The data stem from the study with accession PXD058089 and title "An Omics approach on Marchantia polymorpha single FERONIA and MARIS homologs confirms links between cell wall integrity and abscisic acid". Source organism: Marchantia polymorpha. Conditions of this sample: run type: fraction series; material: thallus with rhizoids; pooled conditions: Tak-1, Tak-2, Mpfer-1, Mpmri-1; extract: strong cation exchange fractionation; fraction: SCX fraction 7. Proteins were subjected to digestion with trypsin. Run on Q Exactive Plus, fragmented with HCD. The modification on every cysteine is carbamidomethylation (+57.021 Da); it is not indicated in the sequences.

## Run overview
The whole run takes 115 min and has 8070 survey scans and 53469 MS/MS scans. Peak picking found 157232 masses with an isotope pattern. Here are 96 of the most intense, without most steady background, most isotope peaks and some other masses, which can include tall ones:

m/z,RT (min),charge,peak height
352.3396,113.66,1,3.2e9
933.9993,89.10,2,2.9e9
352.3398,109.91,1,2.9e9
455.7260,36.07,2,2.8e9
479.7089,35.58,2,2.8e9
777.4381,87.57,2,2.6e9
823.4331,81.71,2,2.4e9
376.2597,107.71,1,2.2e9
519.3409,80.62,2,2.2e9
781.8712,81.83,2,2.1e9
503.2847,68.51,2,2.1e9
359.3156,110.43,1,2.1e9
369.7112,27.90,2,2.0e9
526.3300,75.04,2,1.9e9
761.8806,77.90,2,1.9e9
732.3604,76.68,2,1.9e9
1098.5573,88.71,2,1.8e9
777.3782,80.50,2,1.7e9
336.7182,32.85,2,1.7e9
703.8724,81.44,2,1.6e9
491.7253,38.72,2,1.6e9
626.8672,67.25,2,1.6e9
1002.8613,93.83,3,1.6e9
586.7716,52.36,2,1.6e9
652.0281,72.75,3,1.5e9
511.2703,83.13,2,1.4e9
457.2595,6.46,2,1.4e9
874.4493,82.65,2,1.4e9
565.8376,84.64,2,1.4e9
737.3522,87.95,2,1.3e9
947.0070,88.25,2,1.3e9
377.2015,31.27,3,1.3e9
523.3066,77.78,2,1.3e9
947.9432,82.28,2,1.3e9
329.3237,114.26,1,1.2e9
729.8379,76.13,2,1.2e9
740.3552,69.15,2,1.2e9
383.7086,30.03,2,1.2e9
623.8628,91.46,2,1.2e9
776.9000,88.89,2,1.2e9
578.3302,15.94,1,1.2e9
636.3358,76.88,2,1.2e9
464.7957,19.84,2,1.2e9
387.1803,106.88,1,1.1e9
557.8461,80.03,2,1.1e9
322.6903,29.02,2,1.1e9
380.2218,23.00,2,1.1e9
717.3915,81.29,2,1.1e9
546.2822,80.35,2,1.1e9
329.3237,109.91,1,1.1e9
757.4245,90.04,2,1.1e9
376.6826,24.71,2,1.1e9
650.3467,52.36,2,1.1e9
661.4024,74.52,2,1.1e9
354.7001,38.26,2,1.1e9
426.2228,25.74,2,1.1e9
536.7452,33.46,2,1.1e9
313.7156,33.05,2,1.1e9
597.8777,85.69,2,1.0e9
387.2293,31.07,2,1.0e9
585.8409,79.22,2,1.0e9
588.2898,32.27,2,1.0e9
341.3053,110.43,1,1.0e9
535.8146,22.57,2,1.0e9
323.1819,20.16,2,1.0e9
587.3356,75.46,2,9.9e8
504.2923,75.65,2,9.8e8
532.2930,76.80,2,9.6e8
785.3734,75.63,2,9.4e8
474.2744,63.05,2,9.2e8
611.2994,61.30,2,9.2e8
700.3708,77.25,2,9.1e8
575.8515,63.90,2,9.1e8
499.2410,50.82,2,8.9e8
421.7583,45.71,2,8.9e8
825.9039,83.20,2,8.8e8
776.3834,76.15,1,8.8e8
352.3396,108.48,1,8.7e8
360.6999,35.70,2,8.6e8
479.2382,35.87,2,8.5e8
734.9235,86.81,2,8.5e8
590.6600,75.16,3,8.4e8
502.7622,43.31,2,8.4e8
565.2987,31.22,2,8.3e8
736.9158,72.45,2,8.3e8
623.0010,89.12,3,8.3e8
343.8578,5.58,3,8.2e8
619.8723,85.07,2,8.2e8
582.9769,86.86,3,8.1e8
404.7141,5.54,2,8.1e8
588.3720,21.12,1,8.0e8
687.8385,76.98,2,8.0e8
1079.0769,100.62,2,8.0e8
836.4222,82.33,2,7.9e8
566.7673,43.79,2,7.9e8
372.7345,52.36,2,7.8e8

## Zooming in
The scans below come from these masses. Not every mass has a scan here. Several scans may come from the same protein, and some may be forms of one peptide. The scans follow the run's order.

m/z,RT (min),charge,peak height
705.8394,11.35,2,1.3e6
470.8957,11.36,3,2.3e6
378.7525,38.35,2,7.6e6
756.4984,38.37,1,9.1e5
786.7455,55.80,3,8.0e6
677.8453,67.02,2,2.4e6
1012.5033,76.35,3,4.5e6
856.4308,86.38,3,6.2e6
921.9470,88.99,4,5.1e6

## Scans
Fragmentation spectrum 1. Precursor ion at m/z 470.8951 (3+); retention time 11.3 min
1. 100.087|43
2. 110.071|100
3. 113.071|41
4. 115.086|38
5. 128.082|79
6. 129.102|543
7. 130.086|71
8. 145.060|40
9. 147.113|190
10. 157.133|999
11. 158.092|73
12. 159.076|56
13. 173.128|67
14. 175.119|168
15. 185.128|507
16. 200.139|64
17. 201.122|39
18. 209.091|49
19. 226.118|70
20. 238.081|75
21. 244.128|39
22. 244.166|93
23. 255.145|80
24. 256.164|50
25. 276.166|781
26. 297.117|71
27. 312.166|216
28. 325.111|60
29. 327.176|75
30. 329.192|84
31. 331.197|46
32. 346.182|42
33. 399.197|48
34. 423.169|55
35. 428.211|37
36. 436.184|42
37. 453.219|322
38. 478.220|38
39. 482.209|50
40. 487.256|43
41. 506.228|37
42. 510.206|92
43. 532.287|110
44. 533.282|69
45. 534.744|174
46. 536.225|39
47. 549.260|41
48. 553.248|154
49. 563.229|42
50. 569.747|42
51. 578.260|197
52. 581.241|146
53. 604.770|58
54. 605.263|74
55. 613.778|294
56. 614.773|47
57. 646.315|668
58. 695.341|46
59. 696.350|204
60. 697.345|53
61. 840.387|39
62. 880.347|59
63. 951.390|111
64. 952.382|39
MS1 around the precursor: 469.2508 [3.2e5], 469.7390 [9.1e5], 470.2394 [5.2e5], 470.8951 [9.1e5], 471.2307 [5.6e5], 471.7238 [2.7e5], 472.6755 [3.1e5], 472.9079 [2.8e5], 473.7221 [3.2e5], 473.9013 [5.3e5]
Fragment ions: Imm-H = 110.071, SG internal = 145.060, a2 = 157.133, y1-NH3 = 158.092, AS internal = 159.076, y1 = 175.119, b2 = 185.128, b3 = 256.164, y2 = 276.166, y4 = 478.220, y10(2+) = 506.228, y11(2+) = 534.744, y5 = 549.260, y12-NH3(2+) = 569.747, y12(2+) = 578.260, y13-H2O(2+) = 604.770, y13-NH3(2+) = 605.263, y13(2+) = 613.778, y6 = 646.315, y8 = 840.387
Rank 1: ALASGGNGHPASDTR (99%)
Source protein: HECT-type E3 ubiquitin transferase (Mp_4g21620, A0AAF6BCC7)

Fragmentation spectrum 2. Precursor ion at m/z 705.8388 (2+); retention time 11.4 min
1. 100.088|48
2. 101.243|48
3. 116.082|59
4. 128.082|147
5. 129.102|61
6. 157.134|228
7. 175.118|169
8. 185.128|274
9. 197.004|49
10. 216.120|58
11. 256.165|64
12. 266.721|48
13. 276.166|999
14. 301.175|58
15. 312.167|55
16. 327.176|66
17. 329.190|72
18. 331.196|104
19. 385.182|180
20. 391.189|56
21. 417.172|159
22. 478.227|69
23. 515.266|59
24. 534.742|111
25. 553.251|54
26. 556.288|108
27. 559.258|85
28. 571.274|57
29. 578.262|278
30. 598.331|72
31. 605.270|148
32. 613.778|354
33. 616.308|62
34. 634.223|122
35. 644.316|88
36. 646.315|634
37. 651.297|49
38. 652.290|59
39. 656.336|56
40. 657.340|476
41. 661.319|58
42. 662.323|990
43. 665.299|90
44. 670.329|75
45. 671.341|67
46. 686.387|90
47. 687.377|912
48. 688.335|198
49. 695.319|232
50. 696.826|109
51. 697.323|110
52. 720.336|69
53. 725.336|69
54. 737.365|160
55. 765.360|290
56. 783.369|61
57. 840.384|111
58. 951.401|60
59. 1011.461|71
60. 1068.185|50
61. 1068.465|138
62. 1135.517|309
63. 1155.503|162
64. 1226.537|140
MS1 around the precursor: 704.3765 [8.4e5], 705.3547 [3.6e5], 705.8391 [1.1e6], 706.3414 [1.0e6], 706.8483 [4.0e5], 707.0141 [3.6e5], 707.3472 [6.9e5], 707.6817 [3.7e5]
Same neutral mass as scan 1, in a different charge state and at about the same time. The peaks in common include that scan's y1, y2, y4, y6, y8, y11(2+), y12(2+) and y13(2+).
Fragment ions: a2 = 157.134, y1 = 175.118, b2 = 185.128, b3 = 256.165, y2 = 276.166, y3 = 391.189, y4 = 478.227, y11(2+) = 534.742, b13-H2O(2+) = 559.258, b7 = 571.274, y12(2+) = 578.262, y13-NH3(2+) = 605.270, y13(2+) = 613.778, y6 = 646.315, y14-H2O(2+) = 661.319, y14(2+) = 670.329, prec-H2O(2+) = 696.826, prec-NH3(2+) = 697.323, a9 = 737.365, b9 = 765.360, y7 = 783.369, y8 = 840.384, y10 = 1011.461, y11 = 1068.465, b13 = 1135.517, y12 = 1155.503, y13 = 1226.537
Rank 1: ALASGGNGHPASDTR (99%)
Source protein: HECT-type E3 ubiquitin transferase (Mp_4g21620, A0AAF6BCC7)

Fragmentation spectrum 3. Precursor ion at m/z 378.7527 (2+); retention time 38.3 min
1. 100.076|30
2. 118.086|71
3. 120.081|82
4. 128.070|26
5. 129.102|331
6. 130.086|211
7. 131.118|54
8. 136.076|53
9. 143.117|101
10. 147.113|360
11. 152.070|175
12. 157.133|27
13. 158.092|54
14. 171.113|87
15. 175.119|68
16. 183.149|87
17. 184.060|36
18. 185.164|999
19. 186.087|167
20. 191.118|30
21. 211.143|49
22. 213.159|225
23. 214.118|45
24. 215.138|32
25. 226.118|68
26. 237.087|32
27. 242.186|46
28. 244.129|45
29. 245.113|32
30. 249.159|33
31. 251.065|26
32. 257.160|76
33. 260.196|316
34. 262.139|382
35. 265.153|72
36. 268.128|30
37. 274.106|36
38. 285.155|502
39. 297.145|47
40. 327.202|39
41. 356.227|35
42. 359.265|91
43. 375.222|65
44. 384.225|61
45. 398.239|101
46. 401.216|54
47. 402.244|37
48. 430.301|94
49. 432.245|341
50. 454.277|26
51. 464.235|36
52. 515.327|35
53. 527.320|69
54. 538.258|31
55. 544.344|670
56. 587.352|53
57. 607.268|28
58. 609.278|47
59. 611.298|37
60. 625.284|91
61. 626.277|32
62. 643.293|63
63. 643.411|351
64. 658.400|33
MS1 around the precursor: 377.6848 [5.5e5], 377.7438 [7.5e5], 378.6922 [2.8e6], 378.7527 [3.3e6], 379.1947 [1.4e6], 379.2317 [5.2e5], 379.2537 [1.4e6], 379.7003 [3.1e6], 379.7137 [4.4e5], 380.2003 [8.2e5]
Fragment ions: y1-H2O = 129.102, y1-NH3 = 130.086, AV-CO internal = 143.117, y1 = 147.113, NA-CO internal = 158.092, AV internal = 171.113, a2 = 185.164, NA internal = 186.087, b2 = 213.159, VN internal = 214.118, y2-H2O = 242.186, y2 = 260.196, VNA internal = 285.155, b3 = 327.202, y3 = 359.265, VNAV internal = 384.225, b4 = 398.239, y4 = 430.301, y5-NH3 = 527.320, y5 = 544.344, y6 = 643.411
Rank 1: LVNAVLK (99%)
Source protein: HECT-type E3 ubiquitin transferase (Mp_4g21620, A0AAF6BCC7)

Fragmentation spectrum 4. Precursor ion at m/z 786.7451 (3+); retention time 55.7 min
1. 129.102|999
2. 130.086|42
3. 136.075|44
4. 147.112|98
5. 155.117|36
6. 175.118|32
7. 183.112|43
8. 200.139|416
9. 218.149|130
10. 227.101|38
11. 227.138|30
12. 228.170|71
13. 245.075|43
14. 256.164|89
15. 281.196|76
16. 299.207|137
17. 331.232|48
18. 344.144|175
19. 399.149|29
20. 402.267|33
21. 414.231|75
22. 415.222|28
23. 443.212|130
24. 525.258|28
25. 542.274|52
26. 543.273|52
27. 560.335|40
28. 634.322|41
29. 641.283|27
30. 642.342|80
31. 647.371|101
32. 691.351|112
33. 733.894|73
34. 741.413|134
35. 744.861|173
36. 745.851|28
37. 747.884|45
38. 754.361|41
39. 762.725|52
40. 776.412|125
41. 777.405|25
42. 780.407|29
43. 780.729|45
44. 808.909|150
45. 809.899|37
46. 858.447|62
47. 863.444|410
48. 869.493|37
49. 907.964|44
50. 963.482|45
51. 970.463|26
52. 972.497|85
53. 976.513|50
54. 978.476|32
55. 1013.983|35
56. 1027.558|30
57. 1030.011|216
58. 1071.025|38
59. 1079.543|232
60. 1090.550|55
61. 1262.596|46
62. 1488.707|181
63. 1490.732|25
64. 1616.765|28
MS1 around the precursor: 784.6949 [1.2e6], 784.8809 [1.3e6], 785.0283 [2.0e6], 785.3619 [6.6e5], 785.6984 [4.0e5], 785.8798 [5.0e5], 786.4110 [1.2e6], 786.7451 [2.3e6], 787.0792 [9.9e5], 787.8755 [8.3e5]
Fragment ions: y1-H2O = 129.102, y1-NH3 = 130.086, y1 = 147.112, b2-NH3 = 183.112, b2 = 200.139, y2 = 218.149, PE internal = 227.101, KV internal = 228.170, DE internal = 245.075, AAL internal = 256.164, b3-H2O = 281.196, b3 = 299.207, y3 = 331.232, VDE internal = 344.144, PEGD internal = 399.149, y4 = 402.267, b4 = 414.231, VDEV internal = 443.212, b5-H2O = 525.258, b5 = 543.273, y6 = 560.335, b12(2+) = 634.322, b6 = 642.342, y7 = 647.371, b13(2+) = 691.351, b7 = 741.413, y15(2+) = 744.861, b14(2+) = 747.884, y22(3+) = 762.725, y8 = 776.412, prec-H2O(3+) = 780.407, prec-NH3(3+) = 780.729, y16(2+) = 808.909, y17(2+) = 858.447, y9 = 863.444, b8 = 869.493, y18(2+) = 907.964, y19-H2O(2+) = 963.482, y19(2+) = 972.497, y10 = 976.513, b19(2+) = 978.476, b20(2+) = 1013.983, y20(2+) = 1030.011, y21-NH3(2+) = 1071.025, y21(2+) = 1079.543, y15 = 1488.707
Rank 1: AKVDEVVKPEGDNISESSAALAK with an M+1 precursor (99%)
Source protein: HECT-type E3 ubiquitin transferase (Mp_4g21620, A0AAF6BCC7)

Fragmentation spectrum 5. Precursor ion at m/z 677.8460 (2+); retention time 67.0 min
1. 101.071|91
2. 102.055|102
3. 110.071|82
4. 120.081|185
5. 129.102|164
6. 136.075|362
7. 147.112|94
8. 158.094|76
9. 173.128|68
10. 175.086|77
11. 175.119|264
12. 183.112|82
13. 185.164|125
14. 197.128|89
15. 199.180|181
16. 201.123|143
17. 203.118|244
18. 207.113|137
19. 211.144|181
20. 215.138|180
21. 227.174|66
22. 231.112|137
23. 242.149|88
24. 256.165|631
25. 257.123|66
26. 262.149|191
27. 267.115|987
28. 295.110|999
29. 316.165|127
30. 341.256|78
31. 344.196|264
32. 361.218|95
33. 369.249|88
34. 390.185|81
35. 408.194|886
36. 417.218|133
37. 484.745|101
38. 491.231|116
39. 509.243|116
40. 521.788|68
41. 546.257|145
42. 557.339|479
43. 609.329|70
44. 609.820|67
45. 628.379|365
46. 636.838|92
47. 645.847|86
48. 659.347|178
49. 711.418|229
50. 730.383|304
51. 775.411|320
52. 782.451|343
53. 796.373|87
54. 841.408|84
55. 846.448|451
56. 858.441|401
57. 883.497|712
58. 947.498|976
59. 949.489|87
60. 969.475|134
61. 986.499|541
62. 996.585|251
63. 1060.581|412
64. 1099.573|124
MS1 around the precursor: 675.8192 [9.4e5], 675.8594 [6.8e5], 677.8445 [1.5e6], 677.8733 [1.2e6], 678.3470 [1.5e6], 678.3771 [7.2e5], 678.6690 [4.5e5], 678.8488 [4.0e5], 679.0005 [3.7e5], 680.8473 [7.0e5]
Fragment ions: Imm-F = 120.081, y1-NH3 = 158.094, y1 = 175.119, PV internal = 197.128, LT internal = 215.138, b2-CH4SO = 231.112, y2 = 262.149, a2 = 267.115, b2 = 295.110, b3-CH4SO = 344.196, y3 = 361.218, b3-H2O = 390.185, b3 = 408.194, b4-H2O = 491.231, b4 = 509.243, y10-H2O(2+) = 521.788, y5 = 557.339, y6 = 628.379, prec-CH4SO(2+) = 645.847, y7-CH4SO = 711.418, y7 = 775.411, y8-CH4SO = 782.451, y8 = 846.448, y9-CH4SO = 883.497, y9 = 947.498, y10-CH4SO = 996.585, y10 = 1060.581
Rank 1: M[+15.9949]FLTAM[+15.9949]APVVSR (99%)
Source protein: HECT-type E3 ubiquitin transferase (Mp_4g21620, A0AAF6BCC7)
Likely co-fragmented peptide: AALIQQALEQNR, charge 2, m/z 677.88; its peaks: b3 = 256.165, b4 = 369.249, y3 = 417.218, y4 = 546.257, y5 = 659.347, y6 = 730.383, y7 = 858.441, y8 = 986.499

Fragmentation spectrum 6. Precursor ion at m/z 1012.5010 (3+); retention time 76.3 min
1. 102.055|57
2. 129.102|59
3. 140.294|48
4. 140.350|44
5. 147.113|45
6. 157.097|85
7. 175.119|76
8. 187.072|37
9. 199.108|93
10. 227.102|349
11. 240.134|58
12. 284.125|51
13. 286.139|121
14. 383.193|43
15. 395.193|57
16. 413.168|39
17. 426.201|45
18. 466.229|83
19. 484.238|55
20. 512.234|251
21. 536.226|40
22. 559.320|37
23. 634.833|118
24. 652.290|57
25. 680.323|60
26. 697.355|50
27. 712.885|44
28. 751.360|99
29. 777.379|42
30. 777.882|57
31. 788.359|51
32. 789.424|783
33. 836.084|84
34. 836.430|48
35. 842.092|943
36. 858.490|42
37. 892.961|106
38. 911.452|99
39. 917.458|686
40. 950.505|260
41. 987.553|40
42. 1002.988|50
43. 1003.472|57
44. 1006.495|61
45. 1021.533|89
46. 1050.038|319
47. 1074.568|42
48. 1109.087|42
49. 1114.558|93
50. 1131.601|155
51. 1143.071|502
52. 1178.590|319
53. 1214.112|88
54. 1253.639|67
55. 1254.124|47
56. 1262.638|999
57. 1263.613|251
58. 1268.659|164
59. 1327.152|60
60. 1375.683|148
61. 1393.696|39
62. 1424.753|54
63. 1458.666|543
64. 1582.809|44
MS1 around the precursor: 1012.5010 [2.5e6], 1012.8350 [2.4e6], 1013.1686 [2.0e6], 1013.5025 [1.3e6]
Fragment ions: Imm-E = 102.055, a2 = 129.102, b2 = 157.097, y1 = 175.119, GE internal = 187.072, EP-CO internal = 199.108, EP internal = 227.102, PAA internal = 240.134, GEP internal = 284.125, b3 = 286.139, b4 = 383.193, PEPA internal = 395.193, GEPE internal = 413.168, PAAGE internal = 426.201, PEPAA internal = 466.229, a5 = 484.238, b5 = 512.234, y5 = 559.320, y12(2+) = 634.833, b7 = 680.323, y14(2+) = 712.885, b8 = 751.360, y18(2+) = 892.961, y29(3+) = 917.458, y9 = 987.553, prec-H2O(3+) = 1006.495, y21(2+) = 1021.533, y22(2+) = 1050.038, y10 = 1074.568, y23(2+) = 1114.558, y11 = 1131.601, y24(2+) = 1143.071, y25(2+) = 1178.590, y26(2+) = 1214.112, y27-H2O(2+) = 1253.639, y27-NH3(2+) = 1254.124, y27(2+) = 1262.638, y12 = 1268.659, y28(2+) = 1327.152, y29(2+) = 1375.683, y14 = 1424.753, y16 = 1582.809
Rank 1: VGEPEPAAGEGGTVTTSAGVHGSSIVEAELAR (99%)
Source protein: HECT-type E3 ubiquitin transferase (Mp_4g21620, A0AAF6BCC7)

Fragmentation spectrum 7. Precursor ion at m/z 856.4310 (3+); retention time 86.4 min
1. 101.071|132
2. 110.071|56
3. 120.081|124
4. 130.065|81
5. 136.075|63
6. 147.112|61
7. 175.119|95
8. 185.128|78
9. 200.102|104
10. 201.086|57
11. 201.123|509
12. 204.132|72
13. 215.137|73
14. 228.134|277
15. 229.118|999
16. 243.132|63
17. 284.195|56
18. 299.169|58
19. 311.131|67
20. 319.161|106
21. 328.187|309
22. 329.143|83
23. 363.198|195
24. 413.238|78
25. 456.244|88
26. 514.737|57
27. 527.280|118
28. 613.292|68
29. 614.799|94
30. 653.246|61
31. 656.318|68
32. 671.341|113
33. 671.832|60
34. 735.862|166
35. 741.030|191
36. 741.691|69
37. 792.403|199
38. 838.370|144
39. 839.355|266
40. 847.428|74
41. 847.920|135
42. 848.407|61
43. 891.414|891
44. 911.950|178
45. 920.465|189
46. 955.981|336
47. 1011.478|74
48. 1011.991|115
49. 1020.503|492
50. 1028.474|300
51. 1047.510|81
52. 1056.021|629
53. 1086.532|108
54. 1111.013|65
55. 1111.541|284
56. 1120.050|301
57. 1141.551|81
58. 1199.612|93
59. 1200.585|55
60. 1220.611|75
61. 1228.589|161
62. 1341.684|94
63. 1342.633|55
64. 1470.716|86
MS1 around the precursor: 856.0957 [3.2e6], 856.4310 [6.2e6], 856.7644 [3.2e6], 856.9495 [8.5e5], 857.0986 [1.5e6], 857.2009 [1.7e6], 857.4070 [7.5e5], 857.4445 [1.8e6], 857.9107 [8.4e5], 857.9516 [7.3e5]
Fragment ions: Imm-Q = 101.071, Imm-H = 110.071, y1 = 175.119, QA internal = 200.102, AE internal = 201.086, a2 = 201.123, LE-CO internal = 215.137, VQ internal = 228.134, b2 = 229.118, LE internal = 243.132, VQA internal = 299.169, b3 = 328.187, QAE internal = 329.143, y3 = 363.198, b4 = 456.244, y10(2+) = 514.737, b5 = 527.280, y12(2+) = 614.799, b6 = 656.318, y13(2+) = 671.341, y14(2+) = 735.862, y15(2+) = 792.403, y16-H2O(2+) = 847.428, y16-NH3(2+) = 847.920, y9 = 891.414, y17-NH3(2+) = 911.950, y17(2+) = 920.465, y18(2+) = 955.981, y19-NH3(2+) = 1011.991, y19(2+) = 1020.503, y10 = 1028.474, y20-NH3(2+) = 1047.510, y20(2+) = 1056.021, y21-NH3(2+) = 1111.541, y21(2+) = 1120.050, y11 = 1141.551, y12 = 1228.589, y13 = 1341.684, y14 = 1470.716
Rank 1: DLVQAEAQQLELSLHPSTGADTSR with an M+1 precursor (99%)
Source protein: HECT-type E3 ubiquitin transferase (Mp_4g21620, A0AAF6BCC7)

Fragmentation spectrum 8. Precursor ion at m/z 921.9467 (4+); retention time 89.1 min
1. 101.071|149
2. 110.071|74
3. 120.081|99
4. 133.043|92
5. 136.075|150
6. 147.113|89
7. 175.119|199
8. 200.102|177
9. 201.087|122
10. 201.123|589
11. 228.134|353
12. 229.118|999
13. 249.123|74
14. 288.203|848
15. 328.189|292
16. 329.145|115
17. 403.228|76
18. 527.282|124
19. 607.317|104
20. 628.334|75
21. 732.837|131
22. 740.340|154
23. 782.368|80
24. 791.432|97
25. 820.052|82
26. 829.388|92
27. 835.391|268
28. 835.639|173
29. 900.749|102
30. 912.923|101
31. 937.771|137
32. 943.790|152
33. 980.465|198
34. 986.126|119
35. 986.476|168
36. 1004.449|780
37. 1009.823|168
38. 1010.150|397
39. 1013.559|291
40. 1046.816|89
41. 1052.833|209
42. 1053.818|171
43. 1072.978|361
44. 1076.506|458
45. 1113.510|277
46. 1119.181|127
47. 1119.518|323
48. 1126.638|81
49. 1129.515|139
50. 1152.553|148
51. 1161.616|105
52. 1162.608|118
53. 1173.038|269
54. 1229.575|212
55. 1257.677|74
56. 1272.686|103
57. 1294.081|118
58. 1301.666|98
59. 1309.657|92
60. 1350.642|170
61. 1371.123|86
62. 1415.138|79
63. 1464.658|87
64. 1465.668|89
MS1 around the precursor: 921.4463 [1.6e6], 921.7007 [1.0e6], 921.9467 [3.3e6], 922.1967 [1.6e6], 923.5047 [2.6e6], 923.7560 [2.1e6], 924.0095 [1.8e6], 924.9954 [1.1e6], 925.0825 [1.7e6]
Fragment ions: Imm-Q = 101.071, Imm-H = 110.071, y1 = 175.119, QA internal = 200.102, AE internal = 201.087, a2 = 201.123, VQ internal = 228.134, b2 = 229.118, y2 = 288.203, b3 = 328.189, QAE internal = 329.145, y3 = 403.228, b5 = 527.282, y12(2+) = 740.340, y21(3+) = 782.368, y22(3+) = 820.052, y24(3+) = 900.749, y26(3+) = 986.126, y18(2+) = 1004.449, y27(3+) = 1009.823, y27(3+) M+1 = 1010.150, y28(3+) = 1052.833, y19(2+) = 1072.978, y29(3+) = 1076.506, y30(3+) = 1119.181, y30(3+) M+1 = 1119.518, y20(2+) = 1129.515, y21(2+) = 1173.038, y22(2+) = 1229.575, y23(2+) = 1294.081, y24(2+) = 1350.642
Rank 1: DLVQAEAQQLELSLHPSTGADTSREDLMEDDLR with an M+2 precursor (98%)
Source protein: HECT-type E3 ubiquitin transferase (Mp_4g21620, A0AAF6BCC7)

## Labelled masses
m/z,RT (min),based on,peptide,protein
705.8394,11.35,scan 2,ALASGGNGHPASDTR,HECT-type E3 ubiquitin transferase (A0AAF6BCC7)
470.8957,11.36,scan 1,ALASGGNGHPASDTR,HECT-type E3 ubiquitin transferase (A0AAF6BCC7)
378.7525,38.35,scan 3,LVNAVLK,HECT-type E3 ubiquitin transferase (A0AAF6BCC7)
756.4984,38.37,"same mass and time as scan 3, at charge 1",LVNAVLK,HECT-type E3 ubiquitin transferase (A0AAF6BCC7)
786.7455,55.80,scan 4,AKVDEVVKPEGDNISESSAALAK with an M+1 precursor,HECT-type E3 ubiquitin transferase (A0AAF6BCC7)
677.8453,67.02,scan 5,M[+15.9949]FLTAM[+15.9949]APVVSR,HECT-type E3 ubiquitin transferase (A0AAF6BCC7)
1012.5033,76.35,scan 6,VGEPEPAAGEGGTVTTSAGVHGSSIVEAELAR,HECT-type E3 ubiquitin transferase (A0AAF6BCC7)
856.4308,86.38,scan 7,DLVQAEAQQLELSLHPSTGADTSR with an M+1 precursor,HECT-type E3 ubiquitin transferase (A0AAF6BCC7)
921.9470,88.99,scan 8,DLVQAEAQQLELSLHPSTGADTSREDLMEDDLR with an M+2 precursor,HECT-type E3 ubiquitin transferase (A0AAF6BCC7)

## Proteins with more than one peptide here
- Scans 1, 2, 3, 4, 5, 6, 7 and 8: 7 peptides of HECT-type E3 ubiquitin transferase (Mp_4g21620, A0AAF6BCC7). These scans cover residues 1711-1722, 1876-1898, 2086-2092, 2127-2141, 2156-2188 and 2592-2623 of its 3945 residues.